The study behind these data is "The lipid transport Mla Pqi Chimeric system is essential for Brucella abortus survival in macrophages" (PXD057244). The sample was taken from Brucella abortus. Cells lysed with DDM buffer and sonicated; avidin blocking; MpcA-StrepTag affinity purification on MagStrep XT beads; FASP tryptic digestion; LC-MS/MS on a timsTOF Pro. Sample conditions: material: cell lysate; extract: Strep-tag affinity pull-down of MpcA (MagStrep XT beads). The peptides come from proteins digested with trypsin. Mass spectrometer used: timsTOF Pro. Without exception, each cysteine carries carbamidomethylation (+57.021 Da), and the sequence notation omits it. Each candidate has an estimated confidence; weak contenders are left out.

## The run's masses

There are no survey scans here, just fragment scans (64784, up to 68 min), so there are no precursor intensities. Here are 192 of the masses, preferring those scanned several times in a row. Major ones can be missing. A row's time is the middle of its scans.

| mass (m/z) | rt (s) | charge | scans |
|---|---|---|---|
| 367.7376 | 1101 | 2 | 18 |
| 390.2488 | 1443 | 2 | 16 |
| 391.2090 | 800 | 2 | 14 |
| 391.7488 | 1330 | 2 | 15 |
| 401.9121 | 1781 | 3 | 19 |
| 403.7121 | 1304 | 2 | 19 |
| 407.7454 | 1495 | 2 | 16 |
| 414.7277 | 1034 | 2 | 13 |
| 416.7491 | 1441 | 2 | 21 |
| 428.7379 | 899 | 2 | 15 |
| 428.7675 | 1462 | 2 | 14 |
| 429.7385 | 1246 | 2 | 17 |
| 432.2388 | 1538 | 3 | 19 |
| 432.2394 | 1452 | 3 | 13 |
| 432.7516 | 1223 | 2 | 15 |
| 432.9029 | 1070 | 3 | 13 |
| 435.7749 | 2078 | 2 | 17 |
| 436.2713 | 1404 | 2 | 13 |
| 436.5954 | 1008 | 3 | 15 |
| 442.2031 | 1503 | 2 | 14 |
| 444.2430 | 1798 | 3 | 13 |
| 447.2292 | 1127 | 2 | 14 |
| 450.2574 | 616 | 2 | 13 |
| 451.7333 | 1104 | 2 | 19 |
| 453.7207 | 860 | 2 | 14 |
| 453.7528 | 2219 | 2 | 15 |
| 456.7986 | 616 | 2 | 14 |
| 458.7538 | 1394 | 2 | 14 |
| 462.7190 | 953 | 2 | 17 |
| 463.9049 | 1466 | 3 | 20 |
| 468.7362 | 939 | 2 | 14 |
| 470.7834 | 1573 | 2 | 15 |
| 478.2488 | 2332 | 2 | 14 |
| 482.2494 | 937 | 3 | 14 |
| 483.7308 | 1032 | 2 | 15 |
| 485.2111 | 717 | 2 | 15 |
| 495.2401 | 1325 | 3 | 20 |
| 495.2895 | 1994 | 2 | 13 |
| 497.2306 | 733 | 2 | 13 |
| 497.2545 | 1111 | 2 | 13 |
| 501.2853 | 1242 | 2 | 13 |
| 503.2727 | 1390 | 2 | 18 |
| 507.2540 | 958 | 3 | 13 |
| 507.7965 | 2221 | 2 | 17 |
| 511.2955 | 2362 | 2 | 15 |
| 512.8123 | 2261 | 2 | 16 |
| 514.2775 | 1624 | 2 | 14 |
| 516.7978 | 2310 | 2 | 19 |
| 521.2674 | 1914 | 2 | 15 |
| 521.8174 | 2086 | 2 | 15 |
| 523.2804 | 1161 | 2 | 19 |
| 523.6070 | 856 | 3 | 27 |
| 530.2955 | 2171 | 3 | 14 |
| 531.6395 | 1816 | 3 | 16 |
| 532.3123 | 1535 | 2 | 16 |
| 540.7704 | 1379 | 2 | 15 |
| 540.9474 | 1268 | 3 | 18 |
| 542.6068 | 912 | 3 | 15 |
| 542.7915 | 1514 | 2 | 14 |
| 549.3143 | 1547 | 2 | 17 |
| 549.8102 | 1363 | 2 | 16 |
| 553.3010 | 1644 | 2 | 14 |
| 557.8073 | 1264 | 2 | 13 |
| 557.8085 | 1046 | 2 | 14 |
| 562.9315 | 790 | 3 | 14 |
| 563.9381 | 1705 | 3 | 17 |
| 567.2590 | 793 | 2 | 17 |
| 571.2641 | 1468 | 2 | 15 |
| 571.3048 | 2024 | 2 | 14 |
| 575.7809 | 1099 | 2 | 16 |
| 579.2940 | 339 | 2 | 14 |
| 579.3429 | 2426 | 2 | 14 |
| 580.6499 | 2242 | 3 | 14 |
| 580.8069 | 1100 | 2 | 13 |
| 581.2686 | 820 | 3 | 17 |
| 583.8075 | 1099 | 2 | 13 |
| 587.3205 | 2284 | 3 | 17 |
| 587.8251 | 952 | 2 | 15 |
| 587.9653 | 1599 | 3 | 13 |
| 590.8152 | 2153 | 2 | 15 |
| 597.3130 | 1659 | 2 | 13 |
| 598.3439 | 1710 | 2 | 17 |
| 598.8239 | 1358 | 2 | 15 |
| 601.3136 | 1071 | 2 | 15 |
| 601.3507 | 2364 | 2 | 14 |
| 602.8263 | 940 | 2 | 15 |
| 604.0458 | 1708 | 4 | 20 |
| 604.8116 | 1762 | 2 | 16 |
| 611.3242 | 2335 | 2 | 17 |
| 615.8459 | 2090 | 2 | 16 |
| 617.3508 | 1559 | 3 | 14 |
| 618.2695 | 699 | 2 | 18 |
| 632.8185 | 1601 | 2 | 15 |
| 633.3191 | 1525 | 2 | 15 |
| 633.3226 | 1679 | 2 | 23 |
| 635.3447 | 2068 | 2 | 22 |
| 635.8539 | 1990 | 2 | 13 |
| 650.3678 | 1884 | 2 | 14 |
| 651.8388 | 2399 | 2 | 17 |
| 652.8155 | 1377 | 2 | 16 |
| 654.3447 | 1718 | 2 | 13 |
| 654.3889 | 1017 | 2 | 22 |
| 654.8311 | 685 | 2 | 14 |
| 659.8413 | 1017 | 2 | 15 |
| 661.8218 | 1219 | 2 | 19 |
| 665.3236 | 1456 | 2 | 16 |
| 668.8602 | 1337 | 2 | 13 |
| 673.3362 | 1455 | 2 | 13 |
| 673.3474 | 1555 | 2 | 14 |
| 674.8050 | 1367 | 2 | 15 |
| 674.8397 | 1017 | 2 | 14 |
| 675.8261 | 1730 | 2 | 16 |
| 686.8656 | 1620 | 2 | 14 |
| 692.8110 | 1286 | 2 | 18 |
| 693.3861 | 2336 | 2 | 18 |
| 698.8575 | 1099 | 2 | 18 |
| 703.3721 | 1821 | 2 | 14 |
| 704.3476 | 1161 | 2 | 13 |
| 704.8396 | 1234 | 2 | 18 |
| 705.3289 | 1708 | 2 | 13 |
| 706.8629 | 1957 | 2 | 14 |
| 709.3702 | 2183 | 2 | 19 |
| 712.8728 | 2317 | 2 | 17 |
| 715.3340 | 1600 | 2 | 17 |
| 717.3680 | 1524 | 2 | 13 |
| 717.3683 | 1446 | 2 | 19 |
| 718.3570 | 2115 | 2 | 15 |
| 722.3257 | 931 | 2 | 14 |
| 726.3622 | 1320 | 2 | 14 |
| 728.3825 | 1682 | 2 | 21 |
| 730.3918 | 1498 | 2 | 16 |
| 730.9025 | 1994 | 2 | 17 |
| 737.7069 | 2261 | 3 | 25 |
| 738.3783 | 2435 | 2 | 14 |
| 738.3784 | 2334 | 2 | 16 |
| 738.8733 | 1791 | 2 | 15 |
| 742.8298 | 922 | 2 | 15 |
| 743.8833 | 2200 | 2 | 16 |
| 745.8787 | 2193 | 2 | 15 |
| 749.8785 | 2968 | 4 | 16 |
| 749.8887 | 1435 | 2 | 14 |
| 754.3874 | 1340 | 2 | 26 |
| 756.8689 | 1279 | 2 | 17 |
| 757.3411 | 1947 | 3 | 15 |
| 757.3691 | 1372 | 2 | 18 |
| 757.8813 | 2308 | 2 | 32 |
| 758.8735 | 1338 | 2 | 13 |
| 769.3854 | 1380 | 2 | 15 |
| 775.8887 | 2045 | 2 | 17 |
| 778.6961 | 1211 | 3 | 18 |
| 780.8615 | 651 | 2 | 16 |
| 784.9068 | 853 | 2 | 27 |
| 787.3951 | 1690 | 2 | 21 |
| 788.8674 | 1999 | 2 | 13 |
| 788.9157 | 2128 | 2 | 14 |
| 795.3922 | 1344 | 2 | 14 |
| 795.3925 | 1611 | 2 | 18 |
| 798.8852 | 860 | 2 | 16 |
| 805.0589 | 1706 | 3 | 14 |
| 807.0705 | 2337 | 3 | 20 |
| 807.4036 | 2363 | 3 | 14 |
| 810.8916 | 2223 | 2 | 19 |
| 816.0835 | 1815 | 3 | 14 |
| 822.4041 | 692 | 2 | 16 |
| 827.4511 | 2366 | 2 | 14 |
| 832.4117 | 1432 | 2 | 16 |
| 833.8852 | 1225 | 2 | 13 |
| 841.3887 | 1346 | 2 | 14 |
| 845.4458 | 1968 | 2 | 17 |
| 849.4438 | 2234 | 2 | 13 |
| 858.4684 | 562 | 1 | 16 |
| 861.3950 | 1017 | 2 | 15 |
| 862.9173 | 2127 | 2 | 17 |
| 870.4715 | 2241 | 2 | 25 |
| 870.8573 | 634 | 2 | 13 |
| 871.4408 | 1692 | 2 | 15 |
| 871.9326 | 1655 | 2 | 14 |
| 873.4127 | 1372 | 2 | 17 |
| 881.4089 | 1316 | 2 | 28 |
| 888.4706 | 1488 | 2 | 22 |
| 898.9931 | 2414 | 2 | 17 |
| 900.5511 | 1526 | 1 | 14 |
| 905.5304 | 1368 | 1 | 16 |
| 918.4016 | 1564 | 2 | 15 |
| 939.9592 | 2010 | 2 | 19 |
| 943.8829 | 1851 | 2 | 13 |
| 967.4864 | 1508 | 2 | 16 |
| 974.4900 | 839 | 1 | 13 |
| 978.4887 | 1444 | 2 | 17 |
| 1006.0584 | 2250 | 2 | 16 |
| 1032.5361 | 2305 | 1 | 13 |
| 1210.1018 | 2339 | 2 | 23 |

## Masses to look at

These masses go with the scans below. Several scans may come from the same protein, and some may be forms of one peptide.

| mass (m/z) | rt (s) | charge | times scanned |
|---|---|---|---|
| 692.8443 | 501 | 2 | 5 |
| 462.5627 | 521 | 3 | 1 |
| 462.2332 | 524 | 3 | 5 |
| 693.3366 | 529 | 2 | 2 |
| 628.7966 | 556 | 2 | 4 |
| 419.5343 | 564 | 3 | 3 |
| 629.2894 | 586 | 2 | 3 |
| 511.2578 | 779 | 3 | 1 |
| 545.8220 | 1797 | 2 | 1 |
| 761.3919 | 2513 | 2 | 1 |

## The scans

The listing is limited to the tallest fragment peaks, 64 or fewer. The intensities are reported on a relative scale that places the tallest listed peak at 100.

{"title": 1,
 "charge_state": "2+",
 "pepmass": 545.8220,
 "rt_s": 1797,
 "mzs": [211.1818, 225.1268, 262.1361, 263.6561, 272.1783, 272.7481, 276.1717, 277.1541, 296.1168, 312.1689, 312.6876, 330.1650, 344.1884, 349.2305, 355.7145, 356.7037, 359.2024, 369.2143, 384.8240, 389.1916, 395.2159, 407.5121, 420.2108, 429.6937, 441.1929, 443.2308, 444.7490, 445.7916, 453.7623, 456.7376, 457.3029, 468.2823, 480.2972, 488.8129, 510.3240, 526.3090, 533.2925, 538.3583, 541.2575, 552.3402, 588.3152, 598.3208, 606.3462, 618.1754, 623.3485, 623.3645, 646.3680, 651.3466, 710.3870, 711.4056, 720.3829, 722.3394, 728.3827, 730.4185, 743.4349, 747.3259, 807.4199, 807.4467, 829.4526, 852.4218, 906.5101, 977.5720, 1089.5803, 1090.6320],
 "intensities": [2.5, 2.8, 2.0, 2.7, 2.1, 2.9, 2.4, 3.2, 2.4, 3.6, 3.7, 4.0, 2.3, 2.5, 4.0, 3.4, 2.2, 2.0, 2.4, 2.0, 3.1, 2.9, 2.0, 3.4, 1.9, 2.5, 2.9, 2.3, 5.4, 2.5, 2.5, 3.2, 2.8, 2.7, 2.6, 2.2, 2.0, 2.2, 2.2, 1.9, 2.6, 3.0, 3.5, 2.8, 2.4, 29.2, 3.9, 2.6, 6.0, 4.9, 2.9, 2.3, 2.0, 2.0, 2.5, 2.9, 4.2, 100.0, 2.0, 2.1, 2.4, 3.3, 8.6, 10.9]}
Labelled peaks: {"y(5)": 651.35, "y(6)": 807.45, "y(8)": 977.57, "y(6)-H2O++": 395.22, "prec": 1090.63, "internal DTI": 330.17}
Match: LVARDTIFR (0.65)
Protein: Chaperone XdhC, hypothetical (BruAb1_0377, Q57F09), if the peptide is right

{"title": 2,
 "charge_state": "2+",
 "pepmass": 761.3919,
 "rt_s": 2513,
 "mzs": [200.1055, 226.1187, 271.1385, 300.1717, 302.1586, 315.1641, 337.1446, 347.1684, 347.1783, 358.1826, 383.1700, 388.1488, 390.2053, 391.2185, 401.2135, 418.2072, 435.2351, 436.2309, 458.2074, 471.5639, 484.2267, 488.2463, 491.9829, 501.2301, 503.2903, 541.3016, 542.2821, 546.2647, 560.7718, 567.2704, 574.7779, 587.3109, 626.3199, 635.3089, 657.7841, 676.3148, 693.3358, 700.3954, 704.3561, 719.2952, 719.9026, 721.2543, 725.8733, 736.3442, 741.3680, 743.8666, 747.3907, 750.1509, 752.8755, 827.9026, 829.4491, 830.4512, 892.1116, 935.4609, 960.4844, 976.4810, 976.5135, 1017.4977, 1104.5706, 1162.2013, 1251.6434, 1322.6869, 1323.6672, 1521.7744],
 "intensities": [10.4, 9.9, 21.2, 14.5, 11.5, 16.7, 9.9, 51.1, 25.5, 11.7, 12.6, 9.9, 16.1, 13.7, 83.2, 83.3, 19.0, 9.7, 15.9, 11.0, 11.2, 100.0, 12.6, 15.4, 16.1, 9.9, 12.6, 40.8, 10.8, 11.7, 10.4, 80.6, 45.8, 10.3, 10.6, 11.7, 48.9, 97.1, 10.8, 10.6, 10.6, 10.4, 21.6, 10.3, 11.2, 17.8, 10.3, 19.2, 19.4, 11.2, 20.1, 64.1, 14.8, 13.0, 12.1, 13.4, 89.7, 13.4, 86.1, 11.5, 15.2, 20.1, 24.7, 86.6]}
Labelled peaks: {"y(3)": 401.21, "y(4)": 488.25, "y(5)": 587.31, "y(6)": 700.40, "y(7)": 829.45, "y(8)": 976.51, "y(9)": 1104.57, "y(10)": 1251.64, "y(10)++": 626.32, "y(11)": 1322.69, "y(12)++": 725.87, "b(2)": 200.11, "b(3)": 271.14, "b(4)": 418.21, "b(5)": 546.26, "b(6)": 693.34, "b(8)": 935.46, "b(6)-NH3": 676.31, "b(9)-NH3": 1017.50, "prec-NH3++": 752.88, "prec": 1521.77, "internal QAF": 347.17, "internal FEL": 390.21}
Match: AQAFQFELVSPER (0.99)
Protein: ATP synthase epsilon chain (atpC, Q57B89)

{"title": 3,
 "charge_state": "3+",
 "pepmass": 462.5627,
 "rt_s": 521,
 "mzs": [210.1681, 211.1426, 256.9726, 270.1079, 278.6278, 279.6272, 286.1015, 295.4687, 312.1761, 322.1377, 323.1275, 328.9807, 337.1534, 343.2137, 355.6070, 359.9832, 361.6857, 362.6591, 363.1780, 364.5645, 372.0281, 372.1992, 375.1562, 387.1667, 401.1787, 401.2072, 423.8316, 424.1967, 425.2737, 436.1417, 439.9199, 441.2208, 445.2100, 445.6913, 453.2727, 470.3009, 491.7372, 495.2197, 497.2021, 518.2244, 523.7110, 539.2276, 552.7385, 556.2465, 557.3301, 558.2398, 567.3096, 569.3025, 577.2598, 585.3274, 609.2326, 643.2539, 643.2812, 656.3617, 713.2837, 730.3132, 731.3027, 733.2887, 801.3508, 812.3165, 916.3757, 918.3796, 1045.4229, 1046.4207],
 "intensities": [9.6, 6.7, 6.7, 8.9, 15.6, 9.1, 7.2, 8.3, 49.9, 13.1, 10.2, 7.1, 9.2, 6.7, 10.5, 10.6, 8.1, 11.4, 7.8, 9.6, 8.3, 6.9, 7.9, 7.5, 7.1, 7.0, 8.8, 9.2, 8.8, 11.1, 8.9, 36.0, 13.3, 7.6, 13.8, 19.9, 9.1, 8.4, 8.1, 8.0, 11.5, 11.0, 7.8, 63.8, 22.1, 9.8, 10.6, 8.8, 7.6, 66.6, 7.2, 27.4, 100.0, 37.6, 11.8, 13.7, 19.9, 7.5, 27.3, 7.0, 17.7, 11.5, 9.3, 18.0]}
Labelled peaks: {"y(2)": 312.18, "y(3)": 441.22, "y(4)": 556.25, "y(4)++": 278.63, "y(5)": 643.28, "y(6)": 730.31, "y(7)": 801.35, "y(7)++": 401.18, "y(8)": 916.38, "y(9)": 1045.42, "b(4)": 470.30, "b(5)": 585.33, "b(6)": 656.36, "b(7)++": 372.20, "y(3)-NH3": 424.20, "y(4)-NH3": 539.23, "y(6)-NH3": 713.28, "b(2)-NH3": 211.14, "b(4)-NH3": 453.27, "b(5)-H2O": 567.31, "a(5)": 557.33}
Match: KVLEDASSN[Deamidated]EHR (0.99)
Protein: ATP synthase epsilon chain (atpC, Q57B89)

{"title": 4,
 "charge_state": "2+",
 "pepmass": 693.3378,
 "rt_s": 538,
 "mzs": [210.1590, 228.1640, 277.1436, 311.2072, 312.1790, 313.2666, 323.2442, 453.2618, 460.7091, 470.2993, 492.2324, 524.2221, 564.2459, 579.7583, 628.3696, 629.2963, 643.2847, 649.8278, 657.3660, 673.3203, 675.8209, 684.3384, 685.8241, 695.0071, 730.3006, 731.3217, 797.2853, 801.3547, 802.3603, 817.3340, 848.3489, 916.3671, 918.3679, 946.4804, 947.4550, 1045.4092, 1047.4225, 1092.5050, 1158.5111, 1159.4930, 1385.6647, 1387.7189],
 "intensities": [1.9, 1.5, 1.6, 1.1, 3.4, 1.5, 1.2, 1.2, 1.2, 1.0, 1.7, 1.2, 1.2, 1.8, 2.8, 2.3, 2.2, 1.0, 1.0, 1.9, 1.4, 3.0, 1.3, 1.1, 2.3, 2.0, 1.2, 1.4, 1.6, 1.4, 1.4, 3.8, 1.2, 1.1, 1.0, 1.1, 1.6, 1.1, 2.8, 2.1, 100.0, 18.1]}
Same neutral mass as scan 3, at another charge and at about the same time. Shared peaks include that scan's b(4), y(2), y(5), y(7), y(8) and y(9).
Labelled peaks: {"y(2)": 312.18, "y(5)": 643.28, "y(7)": 801.35, "y(8)": 916.37, "y(9)": 1045.41, "y(10)": 1158.51, "y(10)++": 579.76, "y(11)++": 629.30, "b(4)": 470.30, "b(2)-H2O": 210.16, "b(3)-H2O": 323.24, "a(3)": 313.27, "prec-H2O++": 684.34, "prec": 1385.66}
Match: KVLEDASSN[Deamidated]EHR (0.90)
Protein: ATP synthase epsilon chain (atpC, Q57B89)

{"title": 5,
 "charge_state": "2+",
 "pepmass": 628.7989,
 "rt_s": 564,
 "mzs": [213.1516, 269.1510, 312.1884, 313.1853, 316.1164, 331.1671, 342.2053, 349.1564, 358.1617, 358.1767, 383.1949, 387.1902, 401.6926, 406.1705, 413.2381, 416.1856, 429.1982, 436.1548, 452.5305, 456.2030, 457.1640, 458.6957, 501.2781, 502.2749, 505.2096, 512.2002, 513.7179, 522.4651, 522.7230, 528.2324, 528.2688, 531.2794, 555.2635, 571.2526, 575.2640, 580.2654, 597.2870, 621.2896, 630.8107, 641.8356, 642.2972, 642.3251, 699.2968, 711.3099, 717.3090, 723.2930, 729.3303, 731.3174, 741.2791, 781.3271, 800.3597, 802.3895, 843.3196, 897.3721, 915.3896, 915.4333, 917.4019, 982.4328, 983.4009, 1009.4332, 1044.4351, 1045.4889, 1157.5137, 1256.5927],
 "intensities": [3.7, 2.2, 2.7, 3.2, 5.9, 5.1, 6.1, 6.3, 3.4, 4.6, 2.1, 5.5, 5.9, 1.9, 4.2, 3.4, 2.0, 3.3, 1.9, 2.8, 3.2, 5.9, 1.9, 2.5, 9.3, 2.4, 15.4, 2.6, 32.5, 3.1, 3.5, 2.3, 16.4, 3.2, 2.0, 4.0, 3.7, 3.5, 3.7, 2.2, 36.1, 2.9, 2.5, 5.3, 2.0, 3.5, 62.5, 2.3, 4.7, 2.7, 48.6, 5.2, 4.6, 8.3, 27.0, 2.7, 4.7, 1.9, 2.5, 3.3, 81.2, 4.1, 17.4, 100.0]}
Labelled peaks: {"y(4)": 555.26, "y(5)": 642.30, "y(6)": 729.33, "y(7)": 800.36, "y(8)": 915.39, "y(9)": 1044.44, "y(9)++": 522.72, "y(10)": 1157.51, "b(3)": 342.21, "b(5)": 528.27, "y(6)-H2O": 711.31, "y(8)-H2O": 897.37, "y(9)-H2O++": 513.72, "b(6)-H2O": 597.29, "prec": 1256.59, "internal EDA": 316.12, "internal LED": 358.16, "internal LEDA": 429.20}
Match: VLEDASSNEHR (0.99)
Protein: ATP synthase epsilon chain (atpC, Q57B89)

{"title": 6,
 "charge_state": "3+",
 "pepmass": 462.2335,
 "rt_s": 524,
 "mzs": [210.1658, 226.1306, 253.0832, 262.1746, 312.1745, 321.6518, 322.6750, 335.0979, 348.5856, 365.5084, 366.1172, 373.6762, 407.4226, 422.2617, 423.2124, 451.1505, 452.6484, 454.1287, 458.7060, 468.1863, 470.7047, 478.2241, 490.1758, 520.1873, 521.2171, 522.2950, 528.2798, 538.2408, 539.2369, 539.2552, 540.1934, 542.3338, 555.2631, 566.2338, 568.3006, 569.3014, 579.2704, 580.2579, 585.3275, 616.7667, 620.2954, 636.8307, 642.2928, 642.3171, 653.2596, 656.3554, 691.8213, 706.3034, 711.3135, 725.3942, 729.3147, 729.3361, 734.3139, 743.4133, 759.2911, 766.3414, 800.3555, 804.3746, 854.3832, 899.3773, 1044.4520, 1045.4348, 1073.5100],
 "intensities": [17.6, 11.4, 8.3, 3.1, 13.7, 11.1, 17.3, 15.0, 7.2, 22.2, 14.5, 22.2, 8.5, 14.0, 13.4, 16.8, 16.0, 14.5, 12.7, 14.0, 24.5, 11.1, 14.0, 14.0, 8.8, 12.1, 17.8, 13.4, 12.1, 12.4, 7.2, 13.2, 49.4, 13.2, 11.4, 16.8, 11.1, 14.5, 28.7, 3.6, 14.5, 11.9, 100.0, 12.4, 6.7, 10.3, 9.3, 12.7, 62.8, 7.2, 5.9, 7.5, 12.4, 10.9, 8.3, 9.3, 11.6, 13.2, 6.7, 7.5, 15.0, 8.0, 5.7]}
Compared with scan 4, this peptide measures about 0.98 Da lighter. Shared peaks include scan 4's y(2). Moved by the same mass, divided by the ion's charge: that scan's y(5) to 642.29, y(7) to 800.36, y(10)++ to 579.27.
Labelled peaks: {"y(2)": 312.17, "y(4)": 555.26, "y(5)": 642.29, "y(5)++": 321.65, "y(6)": 729.34, "y(7)": 800.36, "y(9)": 1044.45, "y(10)++": 579.27, "b(5)": 585.33, "b(6)": 656.36, "b(10)": 1073.51, "y(3)-H2O": 423.21, "y(4)-NH3": 538.24, "y(6)-H2O": 711.31, "y(11)-NH3++": 620.30, "b(5)-NH3": 568.30, "b(7)-H2O": 725.39, "internal SNEH": 468.19}
Match: KVLEDASSNEHR (0.99)
Protein: ATP synthase epsilon chain (atpC, Q57B89)

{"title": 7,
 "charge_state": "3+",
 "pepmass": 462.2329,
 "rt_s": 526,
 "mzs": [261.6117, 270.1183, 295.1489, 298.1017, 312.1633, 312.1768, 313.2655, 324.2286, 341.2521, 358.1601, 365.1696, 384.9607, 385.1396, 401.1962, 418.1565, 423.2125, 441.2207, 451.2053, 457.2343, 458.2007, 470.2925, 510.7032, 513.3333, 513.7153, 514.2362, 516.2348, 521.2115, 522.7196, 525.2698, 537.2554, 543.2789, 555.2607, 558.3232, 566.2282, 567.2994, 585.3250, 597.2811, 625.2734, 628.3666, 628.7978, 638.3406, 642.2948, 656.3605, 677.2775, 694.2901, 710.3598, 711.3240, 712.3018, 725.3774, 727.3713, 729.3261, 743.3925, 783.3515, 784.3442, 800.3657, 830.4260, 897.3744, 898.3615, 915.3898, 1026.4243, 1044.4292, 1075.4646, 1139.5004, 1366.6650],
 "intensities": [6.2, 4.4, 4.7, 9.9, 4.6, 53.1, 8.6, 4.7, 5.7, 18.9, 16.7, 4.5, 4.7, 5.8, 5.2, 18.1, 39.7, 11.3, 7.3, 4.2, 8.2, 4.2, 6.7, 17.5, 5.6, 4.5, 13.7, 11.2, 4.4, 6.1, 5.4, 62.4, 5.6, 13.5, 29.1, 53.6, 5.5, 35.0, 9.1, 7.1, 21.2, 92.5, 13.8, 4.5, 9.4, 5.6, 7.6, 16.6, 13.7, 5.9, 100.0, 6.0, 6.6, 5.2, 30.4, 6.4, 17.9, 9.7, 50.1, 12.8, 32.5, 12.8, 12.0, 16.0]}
Same precursor as scan 6 and at about the same time. Shared peaks include scan 6's b(5), b(6), y(2), y(4), y(5), y(6), y(7) and y(9).
Labelled peaks: {"y(2)": 312.18, "y(3)": 441.22, "y(4)": 555.26, "y(5)": 642.29, "y(6)": 729.33, "y(6)++": 365.17, "y(7)": 800.37, "y(8)": 915.39, "y(8)++": 458.20, "y(9)": 1044.43, "y(9)++": 522.72, "y(11)++": 628.80, "b(3)": 341.25, "b(4)": 470.29, "b(5)": 585.33, "b(6)": 656.36, "b(7)": 743.39, "b(8)": 830.43, "b(10)++": 537.26, "y(2)-NH3": 295.15, "y(3)-H2O": 423.21, "y(5)-NH3": 625.27, "y(6)-H2O": 711.32, "y(6)-NH3": 712.30, "y(8)-H2O": 897.37, "y(8)-NH3": 898.36, "y(9)-H2O": 1026.42, "y(9)-H2O++": 513.72, "y(10)-H2O": 1139.50, "b(3)-NH3": 324.23, "b(6)-H2O": 638.34, "b(7)-H2O": 725.38, "b(11)-NH3++": 597.28, "a(3)": 313.27, "a(6)": 628.37, "internal LED": 358.16, "internal SSNE": 418.16}
Match: KVLEDASSNEHR (0.99)
Protein: ATP synthase epsilon chain (atpC, Q57B89)

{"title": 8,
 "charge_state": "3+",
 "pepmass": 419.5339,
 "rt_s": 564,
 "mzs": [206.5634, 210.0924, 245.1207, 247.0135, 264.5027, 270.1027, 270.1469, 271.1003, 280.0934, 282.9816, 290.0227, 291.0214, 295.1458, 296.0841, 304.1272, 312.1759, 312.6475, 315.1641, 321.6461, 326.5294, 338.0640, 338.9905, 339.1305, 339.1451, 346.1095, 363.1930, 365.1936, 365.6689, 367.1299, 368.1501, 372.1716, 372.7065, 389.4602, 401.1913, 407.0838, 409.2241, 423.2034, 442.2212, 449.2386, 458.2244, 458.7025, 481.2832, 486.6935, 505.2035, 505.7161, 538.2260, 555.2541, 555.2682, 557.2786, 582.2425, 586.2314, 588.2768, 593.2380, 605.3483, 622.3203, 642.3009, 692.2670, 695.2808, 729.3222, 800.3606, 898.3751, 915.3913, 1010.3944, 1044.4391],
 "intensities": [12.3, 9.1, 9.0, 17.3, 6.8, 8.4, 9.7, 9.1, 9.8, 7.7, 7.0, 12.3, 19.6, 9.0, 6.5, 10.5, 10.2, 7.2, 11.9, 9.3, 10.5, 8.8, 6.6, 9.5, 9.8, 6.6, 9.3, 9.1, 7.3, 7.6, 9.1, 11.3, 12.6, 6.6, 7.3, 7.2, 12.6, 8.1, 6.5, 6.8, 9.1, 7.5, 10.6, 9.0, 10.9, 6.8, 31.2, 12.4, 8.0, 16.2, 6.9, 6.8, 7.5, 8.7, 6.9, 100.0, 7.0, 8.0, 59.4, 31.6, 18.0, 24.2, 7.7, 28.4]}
The same neutral mass as scan 5, in a different charge state and at about the same time. Recurring here: scan 5's y(4), y(5), y(6), y(7), y(8) and y(9).
Labelled peaks: {"y(2)": 312.18, "y(4)": 555.27, "y(5)": 642.30, "y(5)++": 321.65, "y(6)": 729.32, "y(7)": 800.36, "y(8)": 915.39, "y(9)": 1044.44, "y(2)-NH3": 295.15, "y(3)-H2O": 423.20, "y(5)-H2O++": 312.65, "y(8)-NH3": 898.38}
Match: VLEDASSNEHR (0.99)
Protein: ATP synthase epsilon chain (atpC, Q57B89)

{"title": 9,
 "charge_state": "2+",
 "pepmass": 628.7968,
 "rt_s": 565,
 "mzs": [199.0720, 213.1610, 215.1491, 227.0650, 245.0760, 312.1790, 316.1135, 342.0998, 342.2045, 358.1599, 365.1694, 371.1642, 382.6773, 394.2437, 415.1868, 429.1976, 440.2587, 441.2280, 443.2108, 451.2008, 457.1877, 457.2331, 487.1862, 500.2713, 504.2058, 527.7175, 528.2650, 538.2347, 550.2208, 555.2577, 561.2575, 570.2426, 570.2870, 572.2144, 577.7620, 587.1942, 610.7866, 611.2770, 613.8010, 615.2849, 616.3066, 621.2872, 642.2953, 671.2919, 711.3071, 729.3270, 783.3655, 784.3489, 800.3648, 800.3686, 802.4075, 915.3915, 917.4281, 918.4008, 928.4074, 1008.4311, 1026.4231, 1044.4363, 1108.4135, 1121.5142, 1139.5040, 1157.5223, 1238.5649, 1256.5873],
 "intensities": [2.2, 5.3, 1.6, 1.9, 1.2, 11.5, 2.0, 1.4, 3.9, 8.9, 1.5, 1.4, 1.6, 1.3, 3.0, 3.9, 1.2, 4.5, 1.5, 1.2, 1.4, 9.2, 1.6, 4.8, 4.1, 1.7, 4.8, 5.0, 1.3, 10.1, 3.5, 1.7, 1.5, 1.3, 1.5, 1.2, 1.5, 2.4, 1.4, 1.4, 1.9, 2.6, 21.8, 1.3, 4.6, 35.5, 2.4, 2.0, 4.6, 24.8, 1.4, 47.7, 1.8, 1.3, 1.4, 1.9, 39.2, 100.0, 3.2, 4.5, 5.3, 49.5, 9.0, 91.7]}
The same neutral mass as scan 8, in a different charge state and at about the same time. Shared peaks include that scan's y(2), y(4), y(5), y(6), y(7), y(8) and y(9).
Labelled peaks: {"y(2)": 312.18, "y(3)": 441.23, "y(4)": 555.26, "y(5)": 642.30, "y(6)": 729.33, "y(6)++": 365.17, "y(7)": 800.36, "y(8)": 915.39, "y(9)": 1044.44, "y(10)": 1157.52, "b(2)": 213.16, "b(3)": 342.20, "b(4)": 457.23, "b(5)": 528.27, "y(4)-NH3": 538.23, "y(6)-H2O": 711.31, "y(9)-H2O": 1026.42, "y(10)-H2O": 1139.50, "b(9)-NH3": 928.41, "a(5)": 500.27, "prec": 1256.59, "internal ED-H2O": 227.07, "internal ED": 245.08, "internal EDA": 316.11, "internal LED": 358.16, "internal LEDA": 429.20}
Match: VLEDASSNEHR (0.99)
Protein: ATP synthase epsilon chain (atpC, Q57B89)

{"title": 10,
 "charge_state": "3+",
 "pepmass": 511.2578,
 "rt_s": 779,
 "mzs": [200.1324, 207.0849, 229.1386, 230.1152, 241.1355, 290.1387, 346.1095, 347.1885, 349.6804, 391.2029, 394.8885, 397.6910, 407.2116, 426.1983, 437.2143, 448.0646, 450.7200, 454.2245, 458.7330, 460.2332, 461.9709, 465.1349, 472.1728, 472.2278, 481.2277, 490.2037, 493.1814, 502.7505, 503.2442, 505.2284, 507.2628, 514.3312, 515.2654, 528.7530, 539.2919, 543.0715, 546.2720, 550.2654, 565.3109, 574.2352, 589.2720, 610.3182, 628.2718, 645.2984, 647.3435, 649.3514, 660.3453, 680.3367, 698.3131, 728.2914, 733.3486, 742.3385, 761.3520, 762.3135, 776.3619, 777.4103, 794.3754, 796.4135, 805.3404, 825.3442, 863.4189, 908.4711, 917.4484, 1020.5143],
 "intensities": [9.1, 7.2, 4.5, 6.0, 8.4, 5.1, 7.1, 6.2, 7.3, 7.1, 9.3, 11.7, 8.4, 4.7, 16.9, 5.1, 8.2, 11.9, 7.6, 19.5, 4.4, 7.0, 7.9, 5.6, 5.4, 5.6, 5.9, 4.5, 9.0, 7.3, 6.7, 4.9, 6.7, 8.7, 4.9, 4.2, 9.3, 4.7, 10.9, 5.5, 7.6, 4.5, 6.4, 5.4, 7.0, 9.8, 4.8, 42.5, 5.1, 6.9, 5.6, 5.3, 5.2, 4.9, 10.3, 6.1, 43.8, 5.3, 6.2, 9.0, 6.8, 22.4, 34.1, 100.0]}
Labelled peaks: none
Match: none found

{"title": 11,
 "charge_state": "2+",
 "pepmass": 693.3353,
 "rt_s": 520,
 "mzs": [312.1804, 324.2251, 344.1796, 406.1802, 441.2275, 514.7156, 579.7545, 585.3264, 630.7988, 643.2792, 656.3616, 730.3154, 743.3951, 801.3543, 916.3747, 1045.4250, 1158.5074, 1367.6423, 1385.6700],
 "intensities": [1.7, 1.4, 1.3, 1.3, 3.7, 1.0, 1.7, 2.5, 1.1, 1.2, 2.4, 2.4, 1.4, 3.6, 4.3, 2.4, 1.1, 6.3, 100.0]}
The same precursor as scan 4 and at about the same time. Shared peaks include that scan's y(2), y(5), y(7), y(8), y(9), y(10) and y(10)++.
Labelled peaks: {"y(2)": 312.18, "y(3)": 441.23, "y(5)": 643.28, "y(6)": 730.32, "y(7)": 801.35, "y(8)": 916.37, "y(9)": 1045.43, "y(10)": 1158.51, "y(10)++": 579.75, "b(5)": 585.33, "b(6)": 656.36, "b(7)": 743.40, "b(3)-NH3": 324.23, "prec": 1385.67}
Match: KVLEDASSN[Deamidated]EHR (0.95)
Protein: ATP synthase epsilon chain (atpC, Q57B89)

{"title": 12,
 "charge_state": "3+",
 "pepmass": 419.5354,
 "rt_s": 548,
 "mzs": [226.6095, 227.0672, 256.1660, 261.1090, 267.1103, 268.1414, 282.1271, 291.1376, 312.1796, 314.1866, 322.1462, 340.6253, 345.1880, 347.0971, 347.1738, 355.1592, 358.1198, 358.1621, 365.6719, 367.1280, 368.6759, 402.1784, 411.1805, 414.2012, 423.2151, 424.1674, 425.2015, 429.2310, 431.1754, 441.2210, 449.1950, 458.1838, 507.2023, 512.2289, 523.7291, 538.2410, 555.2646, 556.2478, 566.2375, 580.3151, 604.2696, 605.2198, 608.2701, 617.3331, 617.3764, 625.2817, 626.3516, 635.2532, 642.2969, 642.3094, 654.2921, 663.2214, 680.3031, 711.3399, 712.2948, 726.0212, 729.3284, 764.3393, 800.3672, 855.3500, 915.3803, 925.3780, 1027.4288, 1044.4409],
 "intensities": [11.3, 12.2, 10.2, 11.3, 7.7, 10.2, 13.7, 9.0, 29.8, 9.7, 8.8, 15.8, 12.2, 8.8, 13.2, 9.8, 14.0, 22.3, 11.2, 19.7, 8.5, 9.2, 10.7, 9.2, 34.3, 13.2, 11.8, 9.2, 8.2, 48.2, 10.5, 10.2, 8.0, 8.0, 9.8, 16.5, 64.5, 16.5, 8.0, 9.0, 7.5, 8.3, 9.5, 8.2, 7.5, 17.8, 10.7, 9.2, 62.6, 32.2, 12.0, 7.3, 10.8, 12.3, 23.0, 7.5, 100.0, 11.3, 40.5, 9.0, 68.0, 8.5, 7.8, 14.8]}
The same neutral mass as scan 5, in a different charge state and at about the same time. Recurring here: that scan's y(4), y(5), y(6), y(7) and y(9).
Labelled peaks: {"y(2)": 312.18, "y(3)": 441.22, "y(4)": 555.26, "y(5)": 642.30, "y(6)": 729.33, "y(7)": 800.37, "y(9)": 1044.44, "y(3)-H2O": 423.22, "y(4)-NH3": 538.24, "y(8)-H2O++": 449.20, "internal EH": 267.11, "internal LED": 358.16}
Match: VLEDASSNEHR (0.99)
Protein: ATP synthase epsilon chain (atpC, Q57B89)

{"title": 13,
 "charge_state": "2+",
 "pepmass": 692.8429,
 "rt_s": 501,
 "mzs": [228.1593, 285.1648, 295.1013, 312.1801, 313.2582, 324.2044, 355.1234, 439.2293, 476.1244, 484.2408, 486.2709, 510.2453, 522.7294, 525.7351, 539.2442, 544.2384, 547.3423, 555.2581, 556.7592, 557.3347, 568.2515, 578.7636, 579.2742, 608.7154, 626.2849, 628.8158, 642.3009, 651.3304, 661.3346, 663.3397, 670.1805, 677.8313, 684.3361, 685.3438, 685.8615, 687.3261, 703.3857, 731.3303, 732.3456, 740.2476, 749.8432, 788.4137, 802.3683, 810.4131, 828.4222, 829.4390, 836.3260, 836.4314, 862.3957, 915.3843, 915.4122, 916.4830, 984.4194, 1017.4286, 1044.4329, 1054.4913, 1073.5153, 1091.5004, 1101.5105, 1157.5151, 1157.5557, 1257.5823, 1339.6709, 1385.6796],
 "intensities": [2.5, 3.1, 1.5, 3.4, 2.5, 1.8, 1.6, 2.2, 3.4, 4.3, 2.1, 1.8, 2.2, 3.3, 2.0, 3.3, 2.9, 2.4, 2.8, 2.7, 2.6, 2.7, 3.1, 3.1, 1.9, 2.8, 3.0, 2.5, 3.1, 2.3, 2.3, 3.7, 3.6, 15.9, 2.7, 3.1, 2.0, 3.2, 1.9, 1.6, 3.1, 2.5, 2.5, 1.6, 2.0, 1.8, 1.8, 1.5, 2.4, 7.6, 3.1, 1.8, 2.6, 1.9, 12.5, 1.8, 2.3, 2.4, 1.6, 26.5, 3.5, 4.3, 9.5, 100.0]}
Same neutral mass as scan 7, at another charge and at about the same time. Recurring here: that scan's y(2), y(4), y(5), y(8), y(9) and y(9)++.
Labelled peaks: {"y(2)": 312.18, "y(4)": 555.26, "y(5)": 642.30, "y(8)": 915.38, "y(9)": 1044.43, "y(9)++": 522.73, "y(10)": 1157.52, "y(10)++": 579.27, "b(10)": 1073.52, "a(3)": 313.26, "prec-NH3++": 684.34}
Match: KVLEDASSNEHR (0.99)
Protein: ATP synthase epsilon chain (atpC, Q57B89)

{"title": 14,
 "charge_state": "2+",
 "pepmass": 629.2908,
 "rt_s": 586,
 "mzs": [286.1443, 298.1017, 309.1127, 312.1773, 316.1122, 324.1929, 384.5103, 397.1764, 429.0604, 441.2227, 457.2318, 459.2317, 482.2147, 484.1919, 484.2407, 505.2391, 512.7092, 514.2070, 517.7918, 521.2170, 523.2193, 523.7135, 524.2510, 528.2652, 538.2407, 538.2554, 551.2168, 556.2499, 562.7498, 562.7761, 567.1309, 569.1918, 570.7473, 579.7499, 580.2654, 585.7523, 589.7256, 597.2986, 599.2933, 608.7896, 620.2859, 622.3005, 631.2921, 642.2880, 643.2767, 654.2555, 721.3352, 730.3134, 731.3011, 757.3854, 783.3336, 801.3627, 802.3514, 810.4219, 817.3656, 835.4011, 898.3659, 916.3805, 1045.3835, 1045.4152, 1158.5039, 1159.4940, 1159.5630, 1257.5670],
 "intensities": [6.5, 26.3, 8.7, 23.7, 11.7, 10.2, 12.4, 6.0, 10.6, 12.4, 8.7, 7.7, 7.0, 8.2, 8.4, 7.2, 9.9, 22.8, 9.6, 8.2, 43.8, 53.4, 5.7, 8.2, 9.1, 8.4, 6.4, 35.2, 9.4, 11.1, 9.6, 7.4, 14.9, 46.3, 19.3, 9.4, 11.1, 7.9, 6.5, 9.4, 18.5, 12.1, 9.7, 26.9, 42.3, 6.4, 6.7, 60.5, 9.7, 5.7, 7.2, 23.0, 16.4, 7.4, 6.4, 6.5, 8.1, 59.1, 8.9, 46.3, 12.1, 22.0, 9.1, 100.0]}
Relative to scan 12, this peptide measures about 0.98 Da heavier. The peaks in common include scan 12's y(2) and y(3). Shifted by that mass: that scan's y(4) to 556.25, y(5) to 643.28, y(6) to 730.31, y(7) to 801.36, y(9) to 1045.42.
Labelled peaks: {"y(2)": 312.18, "y(3)": 441.22, "y(4)": 556.25, "y(5)": 643.28, "y(6)": 730.31, "y(7)": 801.36, "y(8)": 916.38, "y(9)": 1045.42, "y(9)++": 523.22, "y(10)": 1158.50, "y(10)++": 579.75, "b(4)": 457.23, "b(5)": 528.27, "b(8)": 817.37, "y(4)-H2O": 538.24, "y(7)-H2O": 783.33, "y(8)-H2O": 898.37, "y(9)-H2O++": 514.21, "y(10)-H2O++": 570.75, "b(3)-H2O": 324.19, "b(6)-H2O": 597.30, "prec-H2O++": 620.29, "prec": 1257.57, "internal EDA-H2O": 298.10, "internal EDA": 316.11}
Match: VLEDASSN[Deamidated]EHR (0.98)
Protein: ATP synthase epsilon chain (atpC, Q57B89)

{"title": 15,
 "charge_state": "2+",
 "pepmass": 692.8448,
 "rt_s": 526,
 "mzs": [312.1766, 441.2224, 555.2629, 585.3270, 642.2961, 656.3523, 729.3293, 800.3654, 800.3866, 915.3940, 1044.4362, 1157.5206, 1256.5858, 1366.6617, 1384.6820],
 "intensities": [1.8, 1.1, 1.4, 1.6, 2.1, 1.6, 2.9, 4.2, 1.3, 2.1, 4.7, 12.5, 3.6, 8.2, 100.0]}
Same neutral mass as scan 7, in a different charge state and at about the same time. The peaks in common include scan 7's y(2), y(3), y(4), y(5), y(6), y(7), y(8) and y(9).
Labelled peaks: {"y(2)": 312.18, "y(3)": 441.22, "y(4)": 555.26, "y(5)": 642.30, "y(6)": 729.33, "y(7)": 800.37, "y(8)": 915.39, "y(9)": 1044.44, "y(10)": 1157.52, "y(11)": 1256.59, "b(5)": 585.33, "prec": 1384.68}
Match: KVLEDASSNEHR (0.99)
Protein: ATP synthase epsilon chain (atpC, Q57B89)

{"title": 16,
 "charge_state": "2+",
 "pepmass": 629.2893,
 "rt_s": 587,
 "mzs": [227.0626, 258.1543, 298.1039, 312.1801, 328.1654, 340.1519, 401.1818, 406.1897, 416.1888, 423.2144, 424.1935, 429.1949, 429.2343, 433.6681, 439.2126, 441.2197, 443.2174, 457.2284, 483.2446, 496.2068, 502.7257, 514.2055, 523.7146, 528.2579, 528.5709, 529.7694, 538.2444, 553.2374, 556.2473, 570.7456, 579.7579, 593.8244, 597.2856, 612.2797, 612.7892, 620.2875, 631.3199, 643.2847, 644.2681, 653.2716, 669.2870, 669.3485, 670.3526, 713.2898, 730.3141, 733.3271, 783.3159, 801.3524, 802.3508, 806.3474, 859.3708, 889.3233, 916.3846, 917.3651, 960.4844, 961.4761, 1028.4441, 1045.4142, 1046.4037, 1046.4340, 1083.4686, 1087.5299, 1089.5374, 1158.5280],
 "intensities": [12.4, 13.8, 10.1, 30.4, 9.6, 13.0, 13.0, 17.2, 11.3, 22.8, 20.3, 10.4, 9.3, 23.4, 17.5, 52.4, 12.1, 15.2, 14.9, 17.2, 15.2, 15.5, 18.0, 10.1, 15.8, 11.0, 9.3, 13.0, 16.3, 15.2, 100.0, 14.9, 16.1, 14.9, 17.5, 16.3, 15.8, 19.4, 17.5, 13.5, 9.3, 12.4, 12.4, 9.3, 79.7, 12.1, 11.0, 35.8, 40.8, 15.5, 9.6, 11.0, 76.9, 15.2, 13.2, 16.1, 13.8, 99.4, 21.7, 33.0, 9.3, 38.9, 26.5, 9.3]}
The same precursor as scan 14 and at about the same time. Shared peaks include scan 14's y(3), y(4), y(5), y(6), y(7), y(8), y(9) and y(10)++.
Labelled peaks: {"y(2)": 312.18, "y(3)": 441.22, "y(4)": 556.25, "y(5)": 643.28, "y(6)": 730.31, "y(7)": 801.35, "y(7)++": 401.18, "y(8)": 916.38, "y(9)": 1045.41, "y(10)++": 579.76, "b(4)": 457.23, "b(5)": 528.26, "b(10)": 1083.47, "y(3)-H2O": 423.21, "y(3)-NH3": 424.19, "y(4)-H2O": 538.24, "y(6)-NH3": 713.29, "y(9)-H2O++": 514.21, "y(10)-H2O++": 570.75, "b(4)-H2O": 439.21, "b(6)-H2O": 597.29, "a(4)": 429.23, "prec-H2O++": 620.29}
Match: VLEDASSN[Deamidated]EHR (0.99)
Protein: ATP synthase epsilon chain (atpC, Q57B89)

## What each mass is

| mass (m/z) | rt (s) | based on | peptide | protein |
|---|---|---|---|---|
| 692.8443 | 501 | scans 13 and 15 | KVLEDASSNEHR | atpC |
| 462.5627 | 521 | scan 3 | KVLEDASSN[Deamidated]EHR | atpC |
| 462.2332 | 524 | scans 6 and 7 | KVLEDASSNEHR | atpC |
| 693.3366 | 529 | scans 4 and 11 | KVLEDASSN[Deamidated]EHR | atpC |
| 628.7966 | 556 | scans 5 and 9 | VLEDASSNEHR | atpC |
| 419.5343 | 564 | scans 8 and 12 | VLEDASSNEHR | atpC |
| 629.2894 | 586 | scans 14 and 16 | VLEDASSN[Deamidated]EHR | atpC |
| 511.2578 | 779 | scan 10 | no label | - |
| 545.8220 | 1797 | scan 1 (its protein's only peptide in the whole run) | LVARDTIFR (uncertain) | Chaperone XdhC, hypothetical (Q57F09), if the peptide is right (rests on one peptide) |
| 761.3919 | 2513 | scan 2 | AQAFQFELVSPER | atpC |

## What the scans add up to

- Scans 2, 3, 4, 5, 6, 7, 8, 9, 11, 12, 13, 14, 15 and 16: 3 peptides of ATP synthase epsilon chain (atpC, Q57B89). These scans cover residues 2-14 and 104-115 of its 135 residues.